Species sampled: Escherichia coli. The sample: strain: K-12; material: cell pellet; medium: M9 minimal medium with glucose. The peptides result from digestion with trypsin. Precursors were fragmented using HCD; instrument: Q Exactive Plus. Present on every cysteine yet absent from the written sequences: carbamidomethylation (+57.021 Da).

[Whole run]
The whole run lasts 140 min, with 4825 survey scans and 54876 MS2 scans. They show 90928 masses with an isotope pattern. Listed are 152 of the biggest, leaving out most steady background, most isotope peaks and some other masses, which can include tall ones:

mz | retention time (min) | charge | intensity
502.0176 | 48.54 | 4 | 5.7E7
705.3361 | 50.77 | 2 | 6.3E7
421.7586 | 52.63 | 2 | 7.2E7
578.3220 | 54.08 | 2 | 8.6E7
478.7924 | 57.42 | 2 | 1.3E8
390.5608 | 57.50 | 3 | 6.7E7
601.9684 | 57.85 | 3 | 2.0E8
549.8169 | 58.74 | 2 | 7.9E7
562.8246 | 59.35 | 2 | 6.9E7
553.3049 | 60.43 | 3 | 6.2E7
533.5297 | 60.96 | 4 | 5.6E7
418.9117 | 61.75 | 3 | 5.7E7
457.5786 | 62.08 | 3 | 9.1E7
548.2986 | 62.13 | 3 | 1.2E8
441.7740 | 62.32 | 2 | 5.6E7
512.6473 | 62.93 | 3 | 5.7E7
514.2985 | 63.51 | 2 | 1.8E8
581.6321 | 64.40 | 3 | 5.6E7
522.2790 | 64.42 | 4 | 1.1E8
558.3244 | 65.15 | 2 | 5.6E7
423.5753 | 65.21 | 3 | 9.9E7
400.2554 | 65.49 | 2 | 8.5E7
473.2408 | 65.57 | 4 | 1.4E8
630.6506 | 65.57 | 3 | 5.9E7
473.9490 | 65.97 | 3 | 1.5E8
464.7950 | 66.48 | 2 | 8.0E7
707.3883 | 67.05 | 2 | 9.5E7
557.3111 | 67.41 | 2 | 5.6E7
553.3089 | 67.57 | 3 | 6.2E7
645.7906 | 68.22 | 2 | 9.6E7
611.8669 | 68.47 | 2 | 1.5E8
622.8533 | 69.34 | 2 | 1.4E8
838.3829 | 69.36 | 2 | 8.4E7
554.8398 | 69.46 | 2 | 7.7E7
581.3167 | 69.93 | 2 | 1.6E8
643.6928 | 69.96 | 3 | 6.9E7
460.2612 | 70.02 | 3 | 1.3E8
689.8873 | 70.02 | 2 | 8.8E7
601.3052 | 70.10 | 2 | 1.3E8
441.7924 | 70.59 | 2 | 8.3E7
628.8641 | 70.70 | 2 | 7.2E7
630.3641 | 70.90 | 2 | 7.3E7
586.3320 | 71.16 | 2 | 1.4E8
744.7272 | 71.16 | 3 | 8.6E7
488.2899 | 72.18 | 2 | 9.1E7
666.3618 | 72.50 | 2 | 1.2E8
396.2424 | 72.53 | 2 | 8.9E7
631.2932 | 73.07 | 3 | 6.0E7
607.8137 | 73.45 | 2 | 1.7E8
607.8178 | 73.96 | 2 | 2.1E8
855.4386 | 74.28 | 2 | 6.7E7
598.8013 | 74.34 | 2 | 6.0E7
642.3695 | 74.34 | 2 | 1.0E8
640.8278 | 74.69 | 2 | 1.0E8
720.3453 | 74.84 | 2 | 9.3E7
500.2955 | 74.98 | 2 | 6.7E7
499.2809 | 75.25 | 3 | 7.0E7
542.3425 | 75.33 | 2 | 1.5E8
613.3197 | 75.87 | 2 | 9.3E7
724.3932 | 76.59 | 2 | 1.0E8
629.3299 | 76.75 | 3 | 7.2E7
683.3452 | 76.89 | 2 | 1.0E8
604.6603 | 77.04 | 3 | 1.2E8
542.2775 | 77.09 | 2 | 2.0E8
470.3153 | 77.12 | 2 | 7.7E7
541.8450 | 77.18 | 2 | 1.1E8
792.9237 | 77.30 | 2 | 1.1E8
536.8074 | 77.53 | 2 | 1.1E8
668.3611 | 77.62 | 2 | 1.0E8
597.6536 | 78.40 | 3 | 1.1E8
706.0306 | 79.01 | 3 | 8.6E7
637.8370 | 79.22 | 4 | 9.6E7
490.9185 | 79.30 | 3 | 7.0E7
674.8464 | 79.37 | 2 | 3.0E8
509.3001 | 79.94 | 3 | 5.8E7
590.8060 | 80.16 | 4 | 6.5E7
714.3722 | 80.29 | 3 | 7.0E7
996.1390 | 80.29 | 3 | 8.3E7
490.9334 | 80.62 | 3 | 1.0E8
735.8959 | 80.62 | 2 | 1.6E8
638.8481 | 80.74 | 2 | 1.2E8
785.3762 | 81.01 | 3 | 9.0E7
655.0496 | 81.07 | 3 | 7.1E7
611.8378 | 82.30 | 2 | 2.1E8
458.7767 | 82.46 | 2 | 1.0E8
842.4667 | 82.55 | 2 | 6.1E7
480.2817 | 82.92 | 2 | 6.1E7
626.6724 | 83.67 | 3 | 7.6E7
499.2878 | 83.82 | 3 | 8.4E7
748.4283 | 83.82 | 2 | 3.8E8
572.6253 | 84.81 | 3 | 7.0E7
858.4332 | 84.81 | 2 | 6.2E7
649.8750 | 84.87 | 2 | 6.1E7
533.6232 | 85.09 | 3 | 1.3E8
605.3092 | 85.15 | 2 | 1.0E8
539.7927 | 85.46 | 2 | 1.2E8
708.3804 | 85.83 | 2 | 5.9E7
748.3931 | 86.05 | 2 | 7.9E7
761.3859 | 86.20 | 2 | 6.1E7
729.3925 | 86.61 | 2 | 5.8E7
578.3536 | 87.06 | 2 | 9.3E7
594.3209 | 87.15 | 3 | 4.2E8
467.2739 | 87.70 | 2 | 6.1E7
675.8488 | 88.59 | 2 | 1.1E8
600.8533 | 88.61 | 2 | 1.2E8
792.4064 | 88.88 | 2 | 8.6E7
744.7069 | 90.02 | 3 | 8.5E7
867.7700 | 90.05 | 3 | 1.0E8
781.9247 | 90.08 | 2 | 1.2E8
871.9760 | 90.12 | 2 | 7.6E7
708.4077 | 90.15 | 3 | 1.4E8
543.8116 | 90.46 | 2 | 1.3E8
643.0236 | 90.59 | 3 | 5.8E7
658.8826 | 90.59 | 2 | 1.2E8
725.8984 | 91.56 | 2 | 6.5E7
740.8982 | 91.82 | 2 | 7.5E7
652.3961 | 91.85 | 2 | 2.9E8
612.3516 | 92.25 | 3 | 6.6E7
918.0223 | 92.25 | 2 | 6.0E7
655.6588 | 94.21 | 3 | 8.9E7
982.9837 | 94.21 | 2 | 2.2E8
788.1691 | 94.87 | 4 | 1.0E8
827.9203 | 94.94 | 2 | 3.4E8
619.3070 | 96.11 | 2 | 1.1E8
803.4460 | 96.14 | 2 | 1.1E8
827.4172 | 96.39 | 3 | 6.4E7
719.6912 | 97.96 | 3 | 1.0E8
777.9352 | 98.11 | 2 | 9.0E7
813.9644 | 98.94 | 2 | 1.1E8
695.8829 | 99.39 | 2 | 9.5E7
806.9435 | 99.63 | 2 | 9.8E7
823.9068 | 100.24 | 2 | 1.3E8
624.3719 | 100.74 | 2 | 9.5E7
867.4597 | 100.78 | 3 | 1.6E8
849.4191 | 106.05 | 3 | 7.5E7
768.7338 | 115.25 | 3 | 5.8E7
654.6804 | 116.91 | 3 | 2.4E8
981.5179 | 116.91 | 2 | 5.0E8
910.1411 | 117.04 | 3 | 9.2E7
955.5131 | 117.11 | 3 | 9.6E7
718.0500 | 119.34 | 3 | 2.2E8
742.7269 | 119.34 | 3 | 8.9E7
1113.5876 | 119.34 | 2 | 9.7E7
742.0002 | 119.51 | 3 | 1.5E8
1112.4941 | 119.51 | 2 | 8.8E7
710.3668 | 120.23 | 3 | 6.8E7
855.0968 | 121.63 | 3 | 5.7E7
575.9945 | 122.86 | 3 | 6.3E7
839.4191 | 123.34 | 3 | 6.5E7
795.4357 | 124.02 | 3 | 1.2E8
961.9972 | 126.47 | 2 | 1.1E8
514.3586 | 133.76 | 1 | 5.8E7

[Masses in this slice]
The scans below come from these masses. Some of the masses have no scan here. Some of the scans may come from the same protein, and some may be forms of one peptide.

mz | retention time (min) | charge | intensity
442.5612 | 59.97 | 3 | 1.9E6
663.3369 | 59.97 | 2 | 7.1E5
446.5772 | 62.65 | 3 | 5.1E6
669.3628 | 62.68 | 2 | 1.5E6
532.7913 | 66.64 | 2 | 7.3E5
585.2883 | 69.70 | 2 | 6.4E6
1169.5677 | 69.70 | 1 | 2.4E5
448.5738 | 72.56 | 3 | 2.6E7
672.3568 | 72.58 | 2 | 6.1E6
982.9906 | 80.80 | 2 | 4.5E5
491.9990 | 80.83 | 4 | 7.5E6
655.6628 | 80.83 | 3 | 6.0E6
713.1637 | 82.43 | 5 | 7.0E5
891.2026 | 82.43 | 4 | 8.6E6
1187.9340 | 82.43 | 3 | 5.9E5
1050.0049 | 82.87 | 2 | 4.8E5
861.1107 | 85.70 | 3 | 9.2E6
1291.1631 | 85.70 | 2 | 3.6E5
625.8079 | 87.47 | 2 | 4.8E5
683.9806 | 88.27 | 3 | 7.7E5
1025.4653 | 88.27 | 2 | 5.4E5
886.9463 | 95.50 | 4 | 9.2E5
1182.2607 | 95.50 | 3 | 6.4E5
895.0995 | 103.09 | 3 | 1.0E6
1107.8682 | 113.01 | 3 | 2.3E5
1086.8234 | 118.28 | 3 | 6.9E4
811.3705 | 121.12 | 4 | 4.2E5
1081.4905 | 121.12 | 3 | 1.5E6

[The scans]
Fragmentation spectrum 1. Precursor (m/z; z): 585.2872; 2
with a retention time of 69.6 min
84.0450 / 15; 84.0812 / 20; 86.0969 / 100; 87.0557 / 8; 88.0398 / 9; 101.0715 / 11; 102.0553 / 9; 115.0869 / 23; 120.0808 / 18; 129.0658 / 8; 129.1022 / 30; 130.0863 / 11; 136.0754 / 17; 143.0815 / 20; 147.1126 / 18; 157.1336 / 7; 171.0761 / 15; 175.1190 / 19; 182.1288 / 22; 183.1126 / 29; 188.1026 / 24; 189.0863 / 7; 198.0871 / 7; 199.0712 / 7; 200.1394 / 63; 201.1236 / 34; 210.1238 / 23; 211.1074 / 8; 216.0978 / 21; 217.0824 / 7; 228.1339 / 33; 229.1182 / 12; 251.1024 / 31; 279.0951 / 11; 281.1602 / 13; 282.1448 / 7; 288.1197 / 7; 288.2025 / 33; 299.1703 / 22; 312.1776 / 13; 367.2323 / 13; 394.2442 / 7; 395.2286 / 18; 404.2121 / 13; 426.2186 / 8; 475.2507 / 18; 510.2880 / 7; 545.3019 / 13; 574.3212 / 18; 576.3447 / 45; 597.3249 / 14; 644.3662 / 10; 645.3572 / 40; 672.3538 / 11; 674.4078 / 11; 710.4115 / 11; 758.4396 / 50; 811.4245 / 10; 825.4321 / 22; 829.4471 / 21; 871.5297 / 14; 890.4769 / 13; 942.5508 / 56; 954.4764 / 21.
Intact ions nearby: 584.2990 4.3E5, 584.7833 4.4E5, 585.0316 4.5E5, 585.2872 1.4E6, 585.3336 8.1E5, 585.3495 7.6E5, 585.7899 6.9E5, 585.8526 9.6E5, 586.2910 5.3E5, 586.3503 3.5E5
Proposed peptides: {"NTEDLSSYLK": 0.99}
Assignments:
84.0450,imm(E-H2O)
84.0812,imm(K-NH3)
86.0969,imm(L/I)
87.0557,a1
88.0398,imm(D)
102.0553,imm(E)
129.1022,y1-H2O
130.0863,y1-NH3
136.0754,imm(Y)
147.1126,y1
188.1026,a2
198.0871,b2-H2O
199.0712,b2-NH3
216.0978,b2
299.1703,y5²⁺
404.2121,y7-H2O²⁺
510.2880,y4
597.3249,y5
710.4115,y6
825.4321,y7
954.4764,y8
Probably co-isolated: QVAILAVAGAEK (2+), giving b2 228.1339, y5 475.2507, y6 574.3212, y7 645.3572, y8 758.4396, y9 871.5297

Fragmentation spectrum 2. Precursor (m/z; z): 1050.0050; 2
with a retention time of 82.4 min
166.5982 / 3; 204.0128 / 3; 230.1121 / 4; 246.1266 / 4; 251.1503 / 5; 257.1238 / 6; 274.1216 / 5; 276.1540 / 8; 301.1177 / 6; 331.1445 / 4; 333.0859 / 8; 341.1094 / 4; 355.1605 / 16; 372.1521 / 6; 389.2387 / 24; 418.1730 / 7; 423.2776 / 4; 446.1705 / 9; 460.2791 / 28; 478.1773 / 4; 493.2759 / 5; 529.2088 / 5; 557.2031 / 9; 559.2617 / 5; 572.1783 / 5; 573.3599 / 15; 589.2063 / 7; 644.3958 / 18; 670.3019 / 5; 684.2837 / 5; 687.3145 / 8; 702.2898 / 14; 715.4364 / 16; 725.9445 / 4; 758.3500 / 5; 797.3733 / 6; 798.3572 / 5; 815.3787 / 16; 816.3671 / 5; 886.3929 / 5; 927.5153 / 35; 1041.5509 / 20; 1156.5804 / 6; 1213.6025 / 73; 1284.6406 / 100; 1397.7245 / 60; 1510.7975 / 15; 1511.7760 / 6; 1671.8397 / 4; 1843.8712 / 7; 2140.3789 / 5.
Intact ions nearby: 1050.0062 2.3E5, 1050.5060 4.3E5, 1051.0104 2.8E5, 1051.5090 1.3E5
Proposed peptides: {"GAQN[Deamidated]GCIIAGDNPDAALALEK": 0.99}
Assignments:
246.1266,internal CI-CO
257.1238,b3
274.1216,internal CI
276.1540,y2
331.1445,internal GCI
333.0859,internal N[Deamidated]GC
355.1605,internal PDAA
372.1521,b4
389.2387,y3
446.1705,internal N[Deamidated]GCI
460.2791,y4
572.1783,b6-NH3
573.3599,y5
589.2063,b6
644.3958,y6
684.2837,b7-H2O
702.2898,b7
715.4364,y7
797.3733,b8-H2O
798.3572,b8-NH3
815.3787,b8
886.3929,b9
927.5153,y9
1041.5509,y10
1156.5804,y11
1213.6025,y12
1284.6406,y13
1397.7245,y14
1510.7975,y15

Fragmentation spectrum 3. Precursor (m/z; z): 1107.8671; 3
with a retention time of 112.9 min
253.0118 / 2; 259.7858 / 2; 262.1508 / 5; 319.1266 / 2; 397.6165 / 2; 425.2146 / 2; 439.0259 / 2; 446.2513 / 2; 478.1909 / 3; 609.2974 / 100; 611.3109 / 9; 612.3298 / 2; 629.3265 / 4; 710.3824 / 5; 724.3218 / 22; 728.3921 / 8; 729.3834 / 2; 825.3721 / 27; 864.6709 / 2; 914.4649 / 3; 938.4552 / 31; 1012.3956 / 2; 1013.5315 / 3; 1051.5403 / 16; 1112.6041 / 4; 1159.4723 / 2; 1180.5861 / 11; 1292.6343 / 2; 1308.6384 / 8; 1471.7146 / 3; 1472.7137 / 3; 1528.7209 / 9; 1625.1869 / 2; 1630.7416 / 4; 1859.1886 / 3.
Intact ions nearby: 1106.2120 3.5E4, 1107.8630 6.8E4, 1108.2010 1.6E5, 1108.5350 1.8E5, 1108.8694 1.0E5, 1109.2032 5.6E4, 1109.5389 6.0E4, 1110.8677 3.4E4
Proposed peptides: {"AIGATGSAVGEVVFNTSMTGYQEILTDPSYSR": 0.99}
Assignments:
262.1508,y2
425.2146,y3
478.1909,internal GYQE
609.2974,y5
611.3109,b8-H2O
629.3265,b8
710.3824,b9-H2O
724.3218,y6
728.3921,b9
825.3721,y7
914.4649,b11
938.4552,y8
1013.5315,b12
1051.5403,y9
1112.6041,b13
1180.5861,y10
1308.6384,y11
1471.7146,y12
1472.7137,y12+i
1528.7209,y13

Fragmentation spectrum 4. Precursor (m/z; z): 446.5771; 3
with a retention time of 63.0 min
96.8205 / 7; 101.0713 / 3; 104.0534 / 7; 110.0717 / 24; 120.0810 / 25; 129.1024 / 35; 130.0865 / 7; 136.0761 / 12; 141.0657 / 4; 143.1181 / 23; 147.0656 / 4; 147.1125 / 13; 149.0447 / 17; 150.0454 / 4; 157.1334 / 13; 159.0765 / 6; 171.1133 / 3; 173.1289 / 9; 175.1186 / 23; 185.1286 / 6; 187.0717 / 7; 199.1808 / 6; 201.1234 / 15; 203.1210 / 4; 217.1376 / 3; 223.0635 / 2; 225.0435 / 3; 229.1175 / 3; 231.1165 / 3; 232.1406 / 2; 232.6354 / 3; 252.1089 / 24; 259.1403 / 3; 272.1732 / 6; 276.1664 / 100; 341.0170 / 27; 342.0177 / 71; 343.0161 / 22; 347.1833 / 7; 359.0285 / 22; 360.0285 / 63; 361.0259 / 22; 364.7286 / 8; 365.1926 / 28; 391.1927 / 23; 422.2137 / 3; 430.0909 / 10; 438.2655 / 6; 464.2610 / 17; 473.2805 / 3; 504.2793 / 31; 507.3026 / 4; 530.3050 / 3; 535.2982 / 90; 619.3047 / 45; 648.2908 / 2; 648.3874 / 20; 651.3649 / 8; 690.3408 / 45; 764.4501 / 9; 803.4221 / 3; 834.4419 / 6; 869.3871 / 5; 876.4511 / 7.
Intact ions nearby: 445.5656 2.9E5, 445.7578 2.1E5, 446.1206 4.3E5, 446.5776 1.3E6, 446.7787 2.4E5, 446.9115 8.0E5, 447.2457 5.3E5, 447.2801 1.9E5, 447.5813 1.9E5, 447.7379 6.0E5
Proposed peptides: {"HNIVAIADIDTR": 0.99}
Assignments:
110.0717,imm(H)
143.1181,internal VA-CO
157.1334,internal AI-CO
159.0765,internal AD-CO
171.1133,internal VA
175.1186,y1
185.1286,internal AI
187.0717,internal AD
201.1234,internal DI-CO
229.1175,internal DI
232.6354,b4²⁺
252.1089,b2
259.1403,y2-NH3
276.1664,y2
347.1833,b3-H2O
365.1926,b3
391.1927,y3
464.2610,b4
504.2793,y4
507.3026,a5
535.2982,b5
619.3047,y5
648.3874,b6
690.3408,y6
803.4221,y7
834.4419,b8

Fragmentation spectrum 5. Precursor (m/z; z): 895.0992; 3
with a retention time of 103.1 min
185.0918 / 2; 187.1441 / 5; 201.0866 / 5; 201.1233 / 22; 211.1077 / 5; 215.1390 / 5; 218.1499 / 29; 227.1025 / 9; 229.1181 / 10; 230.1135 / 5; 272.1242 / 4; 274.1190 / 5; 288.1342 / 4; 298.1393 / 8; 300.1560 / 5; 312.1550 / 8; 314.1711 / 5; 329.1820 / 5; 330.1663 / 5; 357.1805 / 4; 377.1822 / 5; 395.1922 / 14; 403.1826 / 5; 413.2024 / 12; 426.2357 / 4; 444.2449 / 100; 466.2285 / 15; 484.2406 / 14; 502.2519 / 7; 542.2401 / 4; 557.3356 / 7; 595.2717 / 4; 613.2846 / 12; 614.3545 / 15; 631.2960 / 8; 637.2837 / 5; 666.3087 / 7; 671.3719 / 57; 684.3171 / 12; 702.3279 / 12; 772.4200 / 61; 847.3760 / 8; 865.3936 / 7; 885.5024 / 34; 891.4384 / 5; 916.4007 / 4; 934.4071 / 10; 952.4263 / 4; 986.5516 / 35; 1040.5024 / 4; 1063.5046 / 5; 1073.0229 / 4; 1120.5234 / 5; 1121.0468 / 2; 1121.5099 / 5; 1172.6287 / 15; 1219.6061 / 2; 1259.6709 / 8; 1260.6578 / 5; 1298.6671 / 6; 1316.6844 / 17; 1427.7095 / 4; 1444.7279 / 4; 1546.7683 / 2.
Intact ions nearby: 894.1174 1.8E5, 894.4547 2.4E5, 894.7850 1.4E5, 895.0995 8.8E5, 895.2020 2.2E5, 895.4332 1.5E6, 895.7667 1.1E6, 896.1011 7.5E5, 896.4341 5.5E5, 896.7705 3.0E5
Proposed peptides: {"EVTTAEAYSWTQGSWTLTGGLPEAK": 0.99}
Assignments:
187.1441,internal TL-CO
201.0866,internal AE
201.1233,a2
211.1077,b2-H2O
215.1390,internal TL
218.1499,y2
227.1025,internal PE
229.1181,b2
230.1135,internal TQ
272.1242,internal AEA
274.1190,internal SW
288.1342,internal WT
298.1393,internal PEA
312.1550,b3-H2O
329.1820,y3-H2O
330.1663,b3
403.1826,internal TTAE
413.2024,b4-H2O
426.2357,y4-H2O
444.2449,y4
484.2406,b5-H2O
502.2519,b5
613.2846,b6-H2O
614.3545,y6
631.2960,b6
671.3719,y7
684.3171,b7-H2O
702.3279,b7
772.4200,y8
847.3760,b8-H2O
865.3936,b8
885.5024,y9
934.4071,b9-H2O
952.4263,b9
986.5516,y10
1172.6287,y11
1259.6709,y12
1298.6671,y13-H2O
1316.6844,y13
1427.7095,y14-NH3

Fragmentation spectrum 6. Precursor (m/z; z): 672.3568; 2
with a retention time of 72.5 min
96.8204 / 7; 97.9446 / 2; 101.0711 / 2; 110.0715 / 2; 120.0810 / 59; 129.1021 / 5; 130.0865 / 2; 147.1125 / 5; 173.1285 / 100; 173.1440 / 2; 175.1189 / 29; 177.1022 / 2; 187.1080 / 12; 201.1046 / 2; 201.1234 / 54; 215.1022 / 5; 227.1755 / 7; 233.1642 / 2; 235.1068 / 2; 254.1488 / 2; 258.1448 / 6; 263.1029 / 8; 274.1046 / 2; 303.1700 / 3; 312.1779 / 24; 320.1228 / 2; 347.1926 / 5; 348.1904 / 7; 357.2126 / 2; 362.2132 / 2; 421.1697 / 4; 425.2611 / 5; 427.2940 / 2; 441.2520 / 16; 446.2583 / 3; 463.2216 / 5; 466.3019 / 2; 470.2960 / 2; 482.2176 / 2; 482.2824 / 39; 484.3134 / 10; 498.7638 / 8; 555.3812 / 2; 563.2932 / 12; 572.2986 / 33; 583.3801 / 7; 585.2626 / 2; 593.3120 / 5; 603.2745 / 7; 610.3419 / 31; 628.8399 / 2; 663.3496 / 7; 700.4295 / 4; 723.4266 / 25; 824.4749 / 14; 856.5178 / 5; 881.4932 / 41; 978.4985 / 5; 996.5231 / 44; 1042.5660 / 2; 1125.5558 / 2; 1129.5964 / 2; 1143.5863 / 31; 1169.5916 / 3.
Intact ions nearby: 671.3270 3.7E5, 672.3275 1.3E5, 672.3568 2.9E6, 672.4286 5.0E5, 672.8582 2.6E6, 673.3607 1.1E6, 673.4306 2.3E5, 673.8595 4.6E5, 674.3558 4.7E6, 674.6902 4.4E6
Proposed peptides: {"SLFDGTLQGIHR": 0.99}
Assignments:
101.0711,imm(Q)
110.0715,imm(H)
120.0810,imm(F)
173.1285,a2
175.1189,y1
201.1234,b2
235.1068,internal FD-CO
263.1029,internal FD
274.1046,internal DGT
312.1779,y2
320.1228,internal FDG
348.1904,b3
362.2132,y6²⁺
421.1697,internal FDGT
425.2611,y3
441.2520,y8²⁺
463.2216,b4
482.2824,y4
498.7638,y9²⁺
563.2932,y10-H2O²⁺
572.2986,y10²⁺
593.3120,y5-NH3
603.2745,b6-H2O
610.3419,y5
628.8399,y11²⁺
663.3496,precursor-H2O²⁺
723.4266,y6
824.4749,y7
881.4932,y8
996.5231,y9
1143.5863,y10
1169.5916,b11

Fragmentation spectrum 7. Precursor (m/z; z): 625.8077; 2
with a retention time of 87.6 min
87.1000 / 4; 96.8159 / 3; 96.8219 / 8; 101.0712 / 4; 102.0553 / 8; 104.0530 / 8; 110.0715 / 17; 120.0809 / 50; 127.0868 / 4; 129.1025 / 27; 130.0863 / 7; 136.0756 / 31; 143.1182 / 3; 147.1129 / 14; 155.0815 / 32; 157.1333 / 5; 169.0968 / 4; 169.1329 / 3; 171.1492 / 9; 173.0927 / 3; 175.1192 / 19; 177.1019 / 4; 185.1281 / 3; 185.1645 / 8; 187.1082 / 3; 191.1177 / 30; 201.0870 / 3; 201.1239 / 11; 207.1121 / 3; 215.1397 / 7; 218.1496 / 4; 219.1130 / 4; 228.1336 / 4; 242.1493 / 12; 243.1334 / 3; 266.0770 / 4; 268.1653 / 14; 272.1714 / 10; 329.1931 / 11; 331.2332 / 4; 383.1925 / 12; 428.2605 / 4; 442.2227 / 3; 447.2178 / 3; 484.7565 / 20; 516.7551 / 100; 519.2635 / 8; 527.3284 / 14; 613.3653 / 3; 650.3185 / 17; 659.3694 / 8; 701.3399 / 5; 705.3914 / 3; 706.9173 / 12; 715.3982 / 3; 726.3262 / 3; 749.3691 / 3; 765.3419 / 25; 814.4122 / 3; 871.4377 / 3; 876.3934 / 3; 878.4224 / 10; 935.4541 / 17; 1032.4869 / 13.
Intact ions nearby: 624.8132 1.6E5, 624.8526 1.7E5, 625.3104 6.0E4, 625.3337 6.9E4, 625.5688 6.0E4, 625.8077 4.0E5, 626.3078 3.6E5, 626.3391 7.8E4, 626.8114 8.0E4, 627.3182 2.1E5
Proposed peptides: {"AFPGLN[Deamidated]GM[Oxidation]DLAK": 0.99}
Assignments:
104.0530,imm(M)
120.0809,imm(F)
127.0868,internal PG-CO
129.1025,y1-H2O
130.0863,y1-NH3
147.1129,y1
155.0815,internal PG
157.1333,internal LA-CO
185.1281,internal LA
191.1177,a2
201.1239,y2-NH3
218.1496,y2
219.1130,b2
268.1653,internal PGL
331.2332,y3
383.1925,internal PGLN[Deamidated]
484.7565,y10-CH4SO²⁺
516.7551,y10²⁺
650.3185,y6
765.3419,y7
878.4224,y8
935.4541,y9

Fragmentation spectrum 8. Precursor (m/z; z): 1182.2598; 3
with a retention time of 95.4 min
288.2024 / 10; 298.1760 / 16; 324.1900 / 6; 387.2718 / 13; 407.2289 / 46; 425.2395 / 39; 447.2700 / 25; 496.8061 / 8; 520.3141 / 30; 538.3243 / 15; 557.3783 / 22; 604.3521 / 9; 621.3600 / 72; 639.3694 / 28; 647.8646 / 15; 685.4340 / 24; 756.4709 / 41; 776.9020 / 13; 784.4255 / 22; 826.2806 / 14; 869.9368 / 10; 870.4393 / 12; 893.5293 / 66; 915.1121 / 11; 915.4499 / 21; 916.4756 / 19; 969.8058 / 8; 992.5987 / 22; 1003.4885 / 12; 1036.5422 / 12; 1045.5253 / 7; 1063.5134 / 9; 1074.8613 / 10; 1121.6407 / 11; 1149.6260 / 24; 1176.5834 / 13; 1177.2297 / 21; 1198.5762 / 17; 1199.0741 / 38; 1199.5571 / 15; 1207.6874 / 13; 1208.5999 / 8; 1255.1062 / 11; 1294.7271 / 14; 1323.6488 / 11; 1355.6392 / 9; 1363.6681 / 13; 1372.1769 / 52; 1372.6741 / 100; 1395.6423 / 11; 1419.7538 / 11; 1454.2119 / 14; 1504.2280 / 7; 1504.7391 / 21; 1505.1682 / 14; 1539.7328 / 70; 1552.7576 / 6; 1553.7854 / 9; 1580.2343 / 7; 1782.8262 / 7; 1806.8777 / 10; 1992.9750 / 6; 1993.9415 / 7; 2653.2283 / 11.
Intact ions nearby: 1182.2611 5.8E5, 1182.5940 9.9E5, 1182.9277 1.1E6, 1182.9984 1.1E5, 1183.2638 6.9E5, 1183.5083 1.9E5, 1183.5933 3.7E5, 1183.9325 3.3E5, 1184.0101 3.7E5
Proposed peptides: {"[Gln->pyro-Glu]-QIVTLTYPHIGNVGTNDADEESSQVHAQGLVIR": 0.99}
Assignments:
288.2024,y2
324.1900,b3
387.2718,y3
407.2289,b4-H2O
425.2395,b4
447.2700,y8²⁺
496.8061,y9²⁺
520.3141,b5-H2O
538.3243,b5
557.3783,y5
604.3521,y11²⁺
621.3600,b6-H2O
639.3694,b6
647.8646,y12²⁺
685.4340,y6
756.4709,y7
776.9020,y14²⁺
784.4255,b7-H2O
869.9368,y16²⁺
870.4393,y16²⁺+i
893.5293,y8
992.5987,y9
1036.5422,b9
1063.5134,y20²⁺
1121.6407,a10
1149.6260,b10
1176.5834,precursor-NH3³⁺
1198.5762,y23²⁺
1199.0741,y23²⁺+i
1207.6874,y11
1255.1062,y24²⁺
1294.7271,y12
1323.6488,y25²⁺
1363.6681,y26-NH3²⁺
1372.1769,y26²⁺
1372.6741,y26²⁺+i
1419.7538,b13
1504.2280,y28²⁺
1504.7391,y28²⁺+i
1806.8777,b17
1992.9750,b19

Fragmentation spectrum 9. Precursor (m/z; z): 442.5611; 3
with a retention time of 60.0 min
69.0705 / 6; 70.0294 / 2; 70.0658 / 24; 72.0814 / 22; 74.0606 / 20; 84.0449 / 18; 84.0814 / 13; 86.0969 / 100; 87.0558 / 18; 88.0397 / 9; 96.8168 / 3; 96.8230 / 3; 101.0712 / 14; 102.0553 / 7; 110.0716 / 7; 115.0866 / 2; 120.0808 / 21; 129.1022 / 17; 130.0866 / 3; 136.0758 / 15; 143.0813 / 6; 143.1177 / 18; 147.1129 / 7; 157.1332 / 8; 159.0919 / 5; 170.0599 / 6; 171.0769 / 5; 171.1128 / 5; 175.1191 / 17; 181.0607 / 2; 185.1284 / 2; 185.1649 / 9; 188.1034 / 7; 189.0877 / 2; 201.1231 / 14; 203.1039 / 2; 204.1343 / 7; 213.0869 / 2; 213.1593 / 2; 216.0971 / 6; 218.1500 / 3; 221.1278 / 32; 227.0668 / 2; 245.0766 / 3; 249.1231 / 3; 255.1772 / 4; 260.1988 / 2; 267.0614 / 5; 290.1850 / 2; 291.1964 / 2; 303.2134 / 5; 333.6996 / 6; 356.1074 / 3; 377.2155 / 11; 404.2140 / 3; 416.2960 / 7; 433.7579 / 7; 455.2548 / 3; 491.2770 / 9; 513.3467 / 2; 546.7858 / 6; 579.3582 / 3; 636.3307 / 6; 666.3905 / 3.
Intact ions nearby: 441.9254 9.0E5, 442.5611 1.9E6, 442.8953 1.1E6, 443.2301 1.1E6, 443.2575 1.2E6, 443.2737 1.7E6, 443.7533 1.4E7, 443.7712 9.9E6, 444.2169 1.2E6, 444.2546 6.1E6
Compared with scan 1, the neutral mass is about 156.10 Da heavier. Shared peaks include that scan's b2. Moved by the same mass, divided by the ion's charge: that scan's y1 to 303.2134 (y2 here), y4 to 666.3905 (y5 here), y5²⁺ to 377.2155 (y6²⁺ here).
Proposed peptides: {"NTEDLSSYLKR": 0.99}
Assignments:
74.0606,imm(T)
84.0449,imm(E-H2O)
84.0814,imm(K-NH3)
86.0969,imm(L/I)
87.0558,a1
88.0397,imm(D)
102.0553,imm(E)
136.0758,imm(Y)
175.1191,y1
188.1034,a2
216.0971,b2
290.1850,y4²⁺
303.2134,y2
333.6996,y5²⁺
377.2155,y6²⁺
416.2960,y3
433.7579,y7²⁺
491.2770,y8²⁺
546.7858,y9-H2O²⁺
579.3582,y4
666.3905,y5

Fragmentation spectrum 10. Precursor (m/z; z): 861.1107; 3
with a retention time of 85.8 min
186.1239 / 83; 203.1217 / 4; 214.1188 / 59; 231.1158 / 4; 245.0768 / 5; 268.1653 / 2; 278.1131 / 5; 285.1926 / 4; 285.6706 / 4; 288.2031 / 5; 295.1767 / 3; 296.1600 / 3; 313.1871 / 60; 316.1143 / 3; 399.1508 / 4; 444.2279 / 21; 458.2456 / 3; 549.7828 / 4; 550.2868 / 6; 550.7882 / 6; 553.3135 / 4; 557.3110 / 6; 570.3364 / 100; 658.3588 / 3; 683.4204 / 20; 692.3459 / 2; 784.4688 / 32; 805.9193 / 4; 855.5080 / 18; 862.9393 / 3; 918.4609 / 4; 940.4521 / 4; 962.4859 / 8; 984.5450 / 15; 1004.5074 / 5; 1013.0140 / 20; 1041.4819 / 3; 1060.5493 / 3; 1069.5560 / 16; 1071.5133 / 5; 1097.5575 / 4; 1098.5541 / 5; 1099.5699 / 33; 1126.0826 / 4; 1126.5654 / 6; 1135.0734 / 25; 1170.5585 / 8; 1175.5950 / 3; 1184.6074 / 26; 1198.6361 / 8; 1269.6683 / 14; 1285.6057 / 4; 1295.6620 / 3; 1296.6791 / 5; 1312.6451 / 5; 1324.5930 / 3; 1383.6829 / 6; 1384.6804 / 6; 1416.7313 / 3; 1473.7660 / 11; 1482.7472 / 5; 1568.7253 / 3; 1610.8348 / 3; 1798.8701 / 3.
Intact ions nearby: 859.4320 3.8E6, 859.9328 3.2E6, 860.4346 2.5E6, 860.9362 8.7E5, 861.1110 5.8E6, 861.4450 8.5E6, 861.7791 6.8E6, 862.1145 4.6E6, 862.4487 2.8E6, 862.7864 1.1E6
Proposed peptides: {"NVVMITAQNHGFAVDEATLPANLR": 0.99}
Assignments:
186.1239,a2
203.1217,internal VM-CO
214.1188,b2
231.1158,internal VM
245.0768,internal DE
285.1926,a3
285.6706,y5²⁺
288.2031,y2
295.1767,b3-H2O
296.1600,b3-NH3
313.1871,b3
316.1143,internal DEA
444.2279,b4
550.2868,y10²⁺
550.7882,y10²⁺+i
553.3135,y5-NH3
557.3110,b5
570.3364,y5
658.3588,b6
683.4204,y6
692.3459,b13²⁺
784.4688,y7
805.9193,y15²⁺
855.5080,y8
862.9393,y16²⁺
918.4609,y17-NH3²⁺
962.4859,y18²⁺
984.5450,y9
1004.5074,y19-NH3²⁺
1013.0140,y19²⁺
1060.5493,y20-H2O²⁺
1069.5560,y20²⁺
1099.5699,y10
1126.5654,y21-NH3²⁺
1135.0734,y21²⁺
1175.5950,y22-H2O²⁺
1184.6074,y22²⁺
1198.6361,y11
1269.6683,y12
1312.6451,b12
1383.6829,b13
1384.6804,b13+i
1473.7660,y14
1482.7472,b14
1610.8348,y15

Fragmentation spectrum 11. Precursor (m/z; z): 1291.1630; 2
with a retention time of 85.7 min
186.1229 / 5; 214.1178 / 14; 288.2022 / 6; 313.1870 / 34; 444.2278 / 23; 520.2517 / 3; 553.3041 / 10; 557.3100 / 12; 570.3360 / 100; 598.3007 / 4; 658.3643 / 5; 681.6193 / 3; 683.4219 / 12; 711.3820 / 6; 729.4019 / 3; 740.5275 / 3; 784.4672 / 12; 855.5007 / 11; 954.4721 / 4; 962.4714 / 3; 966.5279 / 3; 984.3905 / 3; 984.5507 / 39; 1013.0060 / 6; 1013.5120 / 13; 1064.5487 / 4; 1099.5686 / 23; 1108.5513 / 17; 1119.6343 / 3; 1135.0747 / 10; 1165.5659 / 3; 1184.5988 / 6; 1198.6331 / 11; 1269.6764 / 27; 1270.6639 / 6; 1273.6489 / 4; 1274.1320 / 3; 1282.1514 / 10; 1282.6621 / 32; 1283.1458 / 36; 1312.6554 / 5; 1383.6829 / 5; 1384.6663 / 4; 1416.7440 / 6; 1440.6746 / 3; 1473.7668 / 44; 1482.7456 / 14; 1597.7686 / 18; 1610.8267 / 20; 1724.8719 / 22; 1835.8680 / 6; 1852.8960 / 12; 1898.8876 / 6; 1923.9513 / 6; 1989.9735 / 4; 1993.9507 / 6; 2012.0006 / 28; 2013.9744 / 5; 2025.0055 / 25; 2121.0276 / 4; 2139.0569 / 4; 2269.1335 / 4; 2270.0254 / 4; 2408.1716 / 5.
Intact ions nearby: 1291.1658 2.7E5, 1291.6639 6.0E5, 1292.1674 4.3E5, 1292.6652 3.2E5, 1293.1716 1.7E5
Same neutral mass as scan 10, at another charge and at about the same time. The peaks in common include that scan's y11, y12, y14, y15, y18²⁺, y19²⁺, y21²⁺ and y22²⁺.
Proposed peptides: {"NVVMITAQNHGFAVDEATLPANLR": 0.99}
Assignments:
186.1229,a2
214.1178,b2
288.2022,y2
313.1870,b3
444.2278,b4
553.3041,y5-NH3
557.3100,b5
570.3360,y5
658.3643,b6
683.4219,y6
711.3820,b7-H2O
729.4019,b7
784.4672,y7
855.5007,y8
954.4721,b9-NH3
962.4714,y18²⁺
966.5279,y9-H2O
984.5507,y9
1013.0060,y19²⁺
1013.5120,y19²⁺+i
1099.5686,y10
1108.5513,b10
1135.0747,y21²⁺
1165.5659,b11
1184.5988,y22²⁺
1198.6331,y11
1269.6764,y12
1282.1514,precursor-H2O²⁺
1282.6621,precursor-NH3²⁺
1312.6554,b12
1383.6829,b13
1416.7440,y13
1473.7668,y14
1482.7456,b14
1597.7686,b15
1610.8267,y15
1724.8719,y16
1835.8680,y17-NH3
1852.8960,y17
1898.8876,b18
1923.9513,y18
1993.9507,b19-H2O
2012.0006,b19
2025.0055,y19
2269.1335,y21

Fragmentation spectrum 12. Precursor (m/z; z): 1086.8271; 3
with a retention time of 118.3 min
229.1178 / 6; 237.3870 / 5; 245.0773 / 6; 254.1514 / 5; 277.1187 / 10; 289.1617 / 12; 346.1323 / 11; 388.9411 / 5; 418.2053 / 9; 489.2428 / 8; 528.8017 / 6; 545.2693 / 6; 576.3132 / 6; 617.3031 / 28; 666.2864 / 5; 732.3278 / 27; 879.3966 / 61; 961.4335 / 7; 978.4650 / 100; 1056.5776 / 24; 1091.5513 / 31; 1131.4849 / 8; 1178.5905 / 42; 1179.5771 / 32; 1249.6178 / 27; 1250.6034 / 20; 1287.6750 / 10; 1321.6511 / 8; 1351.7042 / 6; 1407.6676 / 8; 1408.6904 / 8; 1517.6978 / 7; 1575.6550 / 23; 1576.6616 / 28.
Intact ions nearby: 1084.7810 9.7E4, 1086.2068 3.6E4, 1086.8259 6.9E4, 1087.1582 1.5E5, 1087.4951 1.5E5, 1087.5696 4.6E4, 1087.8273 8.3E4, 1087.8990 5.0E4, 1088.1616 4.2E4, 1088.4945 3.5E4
Proposed peptides: {"EFDLHGGM[Oxidation]EVTDEVFESAASIVFDQAENR": 0.99}
Assignments:
229.1178,internal DL
245.0773,internal DE
277.1187,b2
289.1617,y2
418.2053,y3
489.2428,y4
617.3031,y5
732.3278,y6
879.3966,y7
961.4335,y8-NH3
978.4650,y8
1091.5513,y9
1131.4849,b10
1178.5905,y10
1249.6178,y11
1575.6550,b14
1576.6616,b14+i

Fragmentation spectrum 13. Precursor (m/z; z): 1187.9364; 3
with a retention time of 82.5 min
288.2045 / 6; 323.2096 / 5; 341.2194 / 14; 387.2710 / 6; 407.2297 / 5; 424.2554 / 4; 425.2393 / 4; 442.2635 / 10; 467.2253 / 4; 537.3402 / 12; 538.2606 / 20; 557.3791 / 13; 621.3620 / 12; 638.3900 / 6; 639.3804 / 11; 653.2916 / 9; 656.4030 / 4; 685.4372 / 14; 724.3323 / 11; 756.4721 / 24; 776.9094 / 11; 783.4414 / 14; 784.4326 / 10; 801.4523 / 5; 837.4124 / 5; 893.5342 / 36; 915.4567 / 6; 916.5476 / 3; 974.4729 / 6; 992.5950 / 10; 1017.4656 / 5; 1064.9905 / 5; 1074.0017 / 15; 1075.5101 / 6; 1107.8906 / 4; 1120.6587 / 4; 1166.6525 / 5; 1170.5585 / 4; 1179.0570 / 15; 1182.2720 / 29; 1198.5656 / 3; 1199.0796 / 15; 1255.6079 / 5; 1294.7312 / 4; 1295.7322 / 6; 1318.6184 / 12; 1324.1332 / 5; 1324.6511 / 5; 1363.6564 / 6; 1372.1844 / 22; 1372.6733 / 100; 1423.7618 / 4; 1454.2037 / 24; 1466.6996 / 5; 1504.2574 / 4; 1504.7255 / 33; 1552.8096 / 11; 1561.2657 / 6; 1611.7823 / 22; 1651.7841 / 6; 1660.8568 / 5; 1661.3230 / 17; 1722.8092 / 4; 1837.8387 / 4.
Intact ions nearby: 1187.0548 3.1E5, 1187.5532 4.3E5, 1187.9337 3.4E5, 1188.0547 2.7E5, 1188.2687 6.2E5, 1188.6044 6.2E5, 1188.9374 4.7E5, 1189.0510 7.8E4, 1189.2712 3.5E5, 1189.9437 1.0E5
Against scan 8, the neutral mass is about 17.03 Da heavier. Recurring here: scan 8's y7, y8, y9, y12, y14²⁺, y23²⁺, y26²⁺ and y28²⁺. Moved by the same mass: scan 8's b3 to 341.2194, b4 to 442.2635, b6 to 656.4030, b10 to 1166.6525.
Proposed peptides: {"QIVTLTYPHIGNVGTNDADEESSQVHAQGLVIR": 0.99}
Assignments:
288.2045,y2
323.2096,b3-H2O
341.2194,b3
387.2710,y3
424.2554,b4-H2O
425.2393,b4-NH3
442.2635,b4
537.3402,b5-H2O
557.3791,y5
638.3900,b6-H2O
639.3804,b6-NH3
656.4030,b6
685.4372,y6
756.4721,y7
776.9094,y14²⁺
801.4523,b7-H2O
893.5342,y8
992.5950,y9
1120.6587,y10
1166.6525,b10
1182.2720,precursor-NH3³⁺
1198.5656,y23²⁺
1294.7312,y12
1295.7322,y12+i
1363.6564,y26-NH3²⁺
1372.1844,y26²⁺
1423.7618,y13
1504.2574,y28²⁺
1552.8096,y14
1660.8568,y31²⁺

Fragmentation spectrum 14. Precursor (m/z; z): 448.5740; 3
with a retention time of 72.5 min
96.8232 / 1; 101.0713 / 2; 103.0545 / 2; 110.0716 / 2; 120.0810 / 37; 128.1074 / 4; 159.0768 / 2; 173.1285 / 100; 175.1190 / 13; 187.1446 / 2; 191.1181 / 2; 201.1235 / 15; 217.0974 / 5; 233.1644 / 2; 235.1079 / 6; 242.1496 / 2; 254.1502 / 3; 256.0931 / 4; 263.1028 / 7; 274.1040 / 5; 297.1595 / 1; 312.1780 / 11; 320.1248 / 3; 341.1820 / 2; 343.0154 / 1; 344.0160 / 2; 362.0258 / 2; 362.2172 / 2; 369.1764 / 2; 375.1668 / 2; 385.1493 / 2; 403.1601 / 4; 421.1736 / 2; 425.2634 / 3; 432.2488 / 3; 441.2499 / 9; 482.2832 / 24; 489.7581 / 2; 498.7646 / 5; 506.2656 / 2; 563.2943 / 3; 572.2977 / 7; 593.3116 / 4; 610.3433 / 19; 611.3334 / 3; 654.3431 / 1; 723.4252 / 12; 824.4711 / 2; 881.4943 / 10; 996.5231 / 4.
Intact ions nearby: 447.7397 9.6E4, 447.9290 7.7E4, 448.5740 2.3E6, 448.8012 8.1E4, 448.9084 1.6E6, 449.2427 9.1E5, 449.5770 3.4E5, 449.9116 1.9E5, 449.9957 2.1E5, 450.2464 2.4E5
The same neutral mass as scan 6, in a different charge state and at about the same time. The peaks in common include scan 6's y6, y6²⁺, y7, y8, y8²⁺, y9, y9²⁺ and y10²⁺.
Proposed peptides: {"SLFDGTLQGIHR": 0.99}
Assignments:
101.0713,imm(Q)
110.0716,imm(H)
120.0810,imm(F)
159.0768,internal GT
173.1285,a2
175.1190,y1
201.1235,b2
235.1079,internal FD-CO
242.1496,internal LQ
256.0931,internal DGT-H2O
263.1028,internal FD
274.1040,internal DGT
297.1595,y5-NH3²⁺
312.1780,y2
320.1248,internal FDG
362.2172,y6²⁺
421.1736,internal FDGT
425.2634,y3
432.2488,y8-H2O²⁺
441.2499,y8²⁺
482.2832,y4
489.7581,y9-H2O²⁺
498.7646,y9²⁺
563.2943,y10-H2O²⁺
572.2977,y10²⁺
593.3116,y5-NH3
610.3433,y5
723.4252,y6
824.4711,y7
881.4943,y8
996.5231,y9

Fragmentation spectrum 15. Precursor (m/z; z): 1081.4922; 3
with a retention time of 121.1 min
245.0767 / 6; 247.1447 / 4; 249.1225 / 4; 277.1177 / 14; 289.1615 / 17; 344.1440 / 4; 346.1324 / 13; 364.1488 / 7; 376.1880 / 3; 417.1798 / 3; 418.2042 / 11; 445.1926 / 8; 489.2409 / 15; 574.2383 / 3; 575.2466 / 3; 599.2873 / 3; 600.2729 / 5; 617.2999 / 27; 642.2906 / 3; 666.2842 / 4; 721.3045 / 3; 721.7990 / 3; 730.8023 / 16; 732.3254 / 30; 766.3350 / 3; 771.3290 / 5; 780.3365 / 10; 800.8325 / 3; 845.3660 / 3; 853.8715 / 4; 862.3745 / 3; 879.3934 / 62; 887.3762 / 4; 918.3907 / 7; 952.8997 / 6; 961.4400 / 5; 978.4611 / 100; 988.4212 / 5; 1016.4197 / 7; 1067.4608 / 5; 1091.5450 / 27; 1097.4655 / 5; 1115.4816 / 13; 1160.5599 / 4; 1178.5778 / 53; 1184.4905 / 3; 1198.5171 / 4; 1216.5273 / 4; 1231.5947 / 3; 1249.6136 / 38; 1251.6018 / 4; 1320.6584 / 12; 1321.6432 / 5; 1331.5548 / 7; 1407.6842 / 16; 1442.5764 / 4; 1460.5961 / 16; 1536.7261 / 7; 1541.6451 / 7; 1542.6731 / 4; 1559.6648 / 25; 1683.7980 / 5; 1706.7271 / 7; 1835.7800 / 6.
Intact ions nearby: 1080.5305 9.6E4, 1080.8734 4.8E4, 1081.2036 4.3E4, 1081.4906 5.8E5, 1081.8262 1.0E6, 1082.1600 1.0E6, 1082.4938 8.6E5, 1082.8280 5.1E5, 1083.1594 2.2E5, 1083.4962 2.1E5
Compared with scan 12, this peptide measures about 16.00 Da lighter. The peaks in common include scan 12's y4, y5, y6, y7, y8, y9, y10 and y11. Shifted by that mass: scan 12's b10 to 1115.4816, b14 to 1559.6648.
Proposed peptides: {"EFDLHGGMEVTDEVFESAASIVFDQAENR": 0.99}
Assignments:
245.0767,internal DE
247.1447,internal VF
249.1225,a2
277.1177,b2
289.1615,y2
344.1440,internal DEV
364.1488,a3
376.1880,internal FDL
417.1798,internal GMEV
418.2042,y3
445.1926,internal EVTD
489.2409,y4
599.2873,y5-H2O
600.2729,y5-NH3
617.2999,y5
642.2906,b5
666.2842,b12²⁺
721.7990,b13-H2O²⁺
730.8023,b13²⁺
732.3254,y6
771.3290,b14-H2O²⁺
780.3365,b14²⁺
853.8715,b15²⁺
862.3745,y7-NH3
879.3934,y7
887.3762,b8
918.3907,b16²⁺
952.8997,b17-H2O²⁺
961.4400,y8-NH3
978.4611,y8
988.4212,b18-H2O²⁺
1016.4197,b9
1067.4608,b20-H2O²⁺
1091.5450,y9
1097.4655,b10-H2O
1115.4816,b10
1160.5599,y10-H2O
1178.5778,y10
1198.5171,b11-H2O
1216.5273,b11
1231.5947,y11-H2O
1249.6136,y11
1320.6584,y12
1331.5548,b12
1407.6842,y13
1442.5764,b13-H2O
1460.5961,b13
1536.7261,y14
1541.6451,b14-H2O
1559.6648,b14
1683.7980,y15
1706.7271,b15
1835.7800,b16

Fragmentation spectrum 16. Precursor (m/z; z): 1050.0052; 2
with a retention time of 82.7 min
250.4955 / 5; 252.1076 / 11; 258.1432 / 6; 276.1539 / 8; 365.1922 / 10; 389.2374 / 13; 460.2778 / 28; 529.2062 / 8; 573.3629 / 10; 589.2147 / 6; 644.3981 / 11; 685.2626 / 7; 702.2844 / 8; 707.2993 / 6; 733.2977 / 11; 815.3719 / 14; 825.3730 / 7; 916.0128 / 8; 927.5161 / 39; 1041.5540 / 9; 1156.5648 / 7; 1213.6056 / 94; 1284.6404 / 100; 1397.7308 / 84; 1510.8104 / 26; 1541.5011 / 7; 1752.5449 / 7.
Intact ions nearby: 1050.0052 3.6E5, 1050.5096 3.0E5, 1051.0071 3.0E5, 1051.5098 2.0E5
The same precursor as scan 2 and at about the same time. Shared peaks include scan 2's y6, y9, y10, y11, y12, y13, y14 and y15.
Proposed peptides: {"GAQN[Deamidated]GCIIAGDNPDAALALEK": 0.98}
Assignments:
258.1432,y2-H2O
276.1539,y2
389.2374,y3
460.2778,y4
573.3629,y5
589.2147,b6
644.3981,y6
685.2626,b7-NH3
702.2844,b7
815.3719,b8
927.5161,y9
1041.5540,y10
1156.5648,y11
1213.6056,y12
1284.6404,y13
1397.7308,y14
1510.8104,y15

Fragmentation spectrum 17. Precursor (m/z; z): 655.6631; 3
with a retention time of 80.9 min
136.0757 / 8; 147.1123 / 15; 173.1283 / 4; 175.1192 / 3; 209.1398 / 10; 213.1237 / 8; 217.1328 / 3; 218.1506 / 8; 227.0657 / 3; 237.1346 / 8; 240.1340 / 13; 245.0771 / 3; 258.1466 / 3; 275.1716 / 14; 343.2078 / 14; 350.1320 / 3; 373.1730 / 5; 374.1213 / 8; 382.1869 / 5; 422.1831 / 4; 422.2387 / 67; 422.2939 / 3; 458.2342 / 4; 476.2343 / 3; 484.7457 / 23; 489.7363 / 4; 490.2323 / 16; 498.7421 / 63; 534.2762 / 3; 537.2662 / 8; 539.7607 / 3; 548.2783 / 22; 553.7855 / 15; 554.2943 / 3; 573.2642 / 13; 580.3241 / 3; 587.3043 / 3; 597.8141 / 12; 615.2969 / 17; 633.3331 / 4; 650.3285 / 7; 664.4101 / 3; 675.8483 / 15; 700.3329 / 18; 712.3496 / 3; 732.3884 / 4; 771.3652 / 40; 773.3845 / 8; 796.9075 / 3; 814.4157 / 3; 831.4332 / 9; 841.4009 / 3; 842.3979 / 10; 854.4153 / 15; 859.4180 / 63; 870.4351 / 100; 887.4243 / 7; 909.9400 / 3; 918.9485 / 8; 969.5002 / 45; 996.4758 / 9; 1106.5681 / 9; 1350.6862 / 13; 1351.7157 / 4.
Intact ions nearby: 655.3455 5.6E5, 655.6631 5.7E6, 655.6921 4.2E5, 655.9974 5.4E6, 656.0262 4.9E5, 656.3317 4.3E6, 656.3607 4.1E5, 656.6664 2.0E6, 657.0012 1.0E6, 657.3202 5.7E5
Proposed peptides: {"KEDELPFHVVAYDFGAK": 0.99}
Assignments:
136.0757,imm(Y)
147.1123,y1
209.1398,internal HV-CO
218.1506,y2
227.0657,internal ED-H2O
237.1346,internal HV
240.1340,b2-H2O
245.0771,internal ED
258.1466,b2
275.1716,y3
350.1320,internal AYD
373.1730,b3
374.1213,internal EDE
382.1869,internal PFH
422.2387,y4
489.7363,b8-H2O²⁺
490.2323,b8-NH3²⁺
498.7421,b8²⁺
537.2662,y5
539.7607,b9-NH3²⁺
548.2783,b9²⁺
553.7855,y10²⁺
580.3241,internal PFHVV
587.3043,a5
597.8141,b10²⁺
615.2969,b5
633.3331,b11²⁺
675.8483,y12²⁺
700.3329,y6
712.3496,b6
732.3884,y13²⁺
771.3652,y7
796.9075,y14²⁺
841.4009,b7-H2O
842.3979,b7-NH3
854.4153,y15²⁺
859.4180,b7
870.4351,y8
909.9400,b16²⁺
918.9485,y16²⁺
969.5002,y9
996.4758,b8
1106.5681,y10
1350.6862,y12
Probably co-isolated: KIPPEVLTSLNSIDDPAR (3+), giving y1 175.1192, y3 343.2078, y4 458.2342, y5 573.2642, y7 773.3845, y8 887.4243

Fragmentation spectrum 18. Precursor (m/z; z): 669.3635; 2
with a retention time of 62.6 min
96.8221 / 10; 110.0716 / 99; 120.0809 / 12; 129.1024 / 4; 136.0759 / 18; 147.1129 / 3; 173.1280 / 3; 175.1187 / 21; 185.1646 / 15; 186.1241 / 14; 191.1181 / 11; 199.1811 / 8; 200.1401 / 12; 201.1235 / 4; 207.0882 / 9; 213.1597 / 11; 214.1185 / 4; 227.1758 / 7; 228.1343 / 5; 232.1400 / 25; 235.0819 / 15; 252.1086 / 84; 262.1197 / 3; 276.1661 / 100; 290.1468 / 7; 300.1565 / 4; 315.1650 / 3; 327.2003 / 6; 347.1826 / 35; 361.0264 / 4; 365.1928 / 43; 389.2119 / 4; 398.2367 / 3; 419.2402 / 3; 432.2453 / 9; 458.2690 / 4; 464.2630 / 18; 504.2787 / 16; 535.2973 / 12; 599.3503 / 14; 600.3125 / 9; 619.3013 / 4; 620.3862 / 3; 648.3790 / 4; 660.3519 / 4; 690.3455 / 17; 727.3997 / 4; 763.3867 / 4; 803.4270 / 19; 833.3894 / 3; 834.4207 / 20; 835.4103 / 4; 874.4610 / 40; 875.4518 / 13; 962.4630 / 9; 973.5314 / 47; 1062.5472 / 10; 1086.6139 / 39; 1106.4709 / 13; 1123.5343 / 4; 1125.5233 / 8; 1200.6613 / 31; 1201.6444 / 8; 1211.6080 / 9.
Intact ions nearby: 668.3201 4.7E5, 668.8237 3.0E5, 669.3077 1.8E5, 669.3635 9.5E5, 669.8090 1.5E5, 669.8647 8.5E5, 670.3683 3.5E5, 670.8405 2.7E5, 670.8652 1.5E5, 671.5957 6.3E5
Same neutral mass as scan 4, in a different charge state and at about the same time. The peaks in common include scan 4's b5, b6, y1, y2, y4, y5, y6 and y7.
Proposed peptides: {"HNIVAIADIDTR": 0.99}
Assignments:
110.0716,imm(H)
175.1187,y1
185.1646,internal IV-CO
200.1401,internal NI-CO
213.1597,internal IV
228.1343,internal NI
235.0819,b2-NH3
252.1086,b2
276.1661,y2
300.1565,internal IAD
327.2003,internal NIV
347.1826,b3-H2O
365.1928,b3
398.2367,internal NIVA
464.2630,b4
504.2787,y4
535.2973,b5
619.3013,y5
620.3862,a6
648.3790,b6
660.3519,precursor-H2O²⁺
690.3455,y6
803.4270,y7
874.4610,y8
973.5314,y9
1062.5472,b10
1086.6139,y10
1200.6613,y11

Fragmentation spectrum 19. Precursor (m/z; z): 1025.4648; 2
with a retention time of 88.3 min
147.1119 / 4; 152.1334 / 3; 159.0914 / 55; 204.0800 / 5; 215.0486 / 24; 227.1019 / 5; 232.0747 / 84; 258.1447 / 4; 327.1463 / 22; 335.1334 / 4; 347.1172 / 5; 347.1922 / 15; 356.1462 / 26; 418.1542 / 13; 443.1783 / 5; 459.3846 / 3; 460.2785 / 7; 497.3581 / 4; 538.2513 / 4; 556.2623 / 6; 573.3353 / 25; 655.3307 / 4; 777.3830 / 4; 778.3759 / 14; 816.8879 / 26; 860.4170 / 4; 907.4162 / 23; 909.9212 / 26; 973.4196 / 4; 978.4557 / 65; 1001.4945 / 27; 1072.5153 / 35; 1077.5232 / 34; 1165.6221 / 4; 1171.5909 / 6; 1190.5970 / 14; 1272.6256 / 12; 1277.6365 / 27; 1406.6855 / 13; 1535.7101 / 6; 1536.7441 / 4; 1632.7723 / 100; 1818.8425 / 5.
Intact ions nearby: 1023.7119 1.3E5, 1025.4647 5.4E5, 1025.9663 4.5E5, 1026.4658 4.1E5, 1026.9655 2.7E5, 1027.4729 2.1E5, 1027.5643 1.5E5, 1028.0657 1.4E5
Proposed peptides: {"ACWPEESLVAECSALAEK": 0.99}
Assignments:
147.1119,y1
159.0914,imm(W)
204.0800,a2
227.1019,internal PE
232.0747,b2
258.1447,y2-H2O
347.1172,internal CW
347.1922,y3
356.1462,internal PEE
418.1542,b3
443.1783,internal PEES
460.2785,y4
556.2623,internal PEESL
655.3307,internal PEESLV
778.3759,y7
816.8879,y15²⁺
907.4162,y8
909.9212,y16²⁺
973.4196,b8
978.4557,y9
1077.5232,y10
1190.5970,y11
1277.6365,y12
1406.6855,y13
1535.7101,y14
1632.7723,y15
1818.8425,y16

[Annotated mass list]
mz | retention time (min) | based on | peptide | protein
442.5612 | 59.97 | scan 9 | NTEDLSSYLKR | carA
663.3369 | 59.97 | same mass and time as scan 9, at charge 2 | NTEDLSSYLKR | carA
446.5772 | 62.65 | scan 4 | HNIVAIADIDTR | carA
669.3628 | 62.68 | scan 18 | HNIVAIADIDTR | carA
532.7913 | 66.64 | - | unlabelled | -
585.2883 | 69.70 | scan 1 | NTEDLSSYLK | carA
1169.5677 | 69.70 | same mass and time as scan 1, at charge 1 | NTEDLSSYLK | carA
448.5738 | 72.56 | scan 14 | SLFDGTLQGIHR | carA
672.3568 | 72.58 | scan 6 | SLFDGTLQGIHR | carA
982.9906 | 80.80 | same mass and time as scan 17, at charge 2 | KEDELPFHVVAYDFGAK | carA
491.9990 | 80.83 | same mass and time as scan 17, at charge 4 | KEDELPFHVVAYDFGAK | carA
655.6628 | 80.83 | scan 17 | KEDELPFHVVAYDFGAK | carA
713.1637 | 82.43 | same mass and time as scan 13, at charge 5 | QIVTLTYPHIGNVGTNDADEESSQVHAQGLVIR | carA
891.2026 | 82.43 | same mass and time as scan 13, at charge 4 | QIVTLTYPHIGNVGTNDADEESSQVHAQGLVIR | carA
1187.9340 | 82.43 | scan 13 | QIVTLTYPHIGNVGTNDADEESSQVHAQGLVIR | carA
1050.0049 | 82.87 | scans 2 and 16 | GAQN[Deamidated]GCIIAGDNPDAALALEK | carA
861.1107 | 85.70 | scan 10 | NVVMITAQNHGFAVDEATLPANLR | carA
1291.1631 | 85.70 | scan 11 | NVVMITAQNHGFAVDEATLPANLR | carA
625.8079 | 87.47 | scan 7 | AFPGLN[Deamidated]GM[Oxidation]DLAK | carA
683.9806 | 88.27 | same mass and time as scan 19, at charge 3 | ACWPEESLVAECSALAEK | argF
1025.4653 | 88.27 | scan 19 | ACWPEESLVAECSALAEK | argF
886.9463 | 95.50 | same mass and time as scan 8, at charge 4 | [Gln->pyro-Glu]-QIVTLTYPHIGNVGTNDADEESSQVHAQGLVIR | carA
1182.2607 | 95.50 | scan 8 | [Gln->pyro-Glu]-QIVTLTYPHIGNVGTNDADEESSQVHAQGLVIR | carA
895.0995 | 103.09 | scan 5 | EVTTAEAYSWTQGSWTLTGGLPEAK | carA
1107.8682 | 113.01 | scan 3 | AIGATGSAVGEVVFNTSMTGYQEILTDPSYSR | carA
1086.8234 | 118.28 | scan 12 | EFDLHGGM[Oxidation]EVTDEVFESAASIVFDQAENR | argF
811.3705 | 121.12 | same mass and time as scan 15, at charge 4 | EFDLHGGMEVTDEVFESAASIVFDQAENR | argF
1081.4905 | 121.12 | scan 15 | EFDLHGGMEVTDEVFESAASIVFDQAENR | argF

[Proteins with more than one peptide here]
- Scans 1, 2, 3, 4, 5, 6, 7, 8, 9, 10, 11, 13, 14, 16, 17 and 18: 11 peptides of Carbamoyl phosphate synthase small chain (carA, P0A6F2). These scans cover residues 19-83, 94-116, 126-146, 149-202, 303-326 and 331-342 of its 382 residues.
- Scans 12, 15 and 19: 2 peptides of Ornithine carbamoyltransferase subunit F (argF, P06960). These scans cover residues 191-208 and 292-320 of its 334 residues.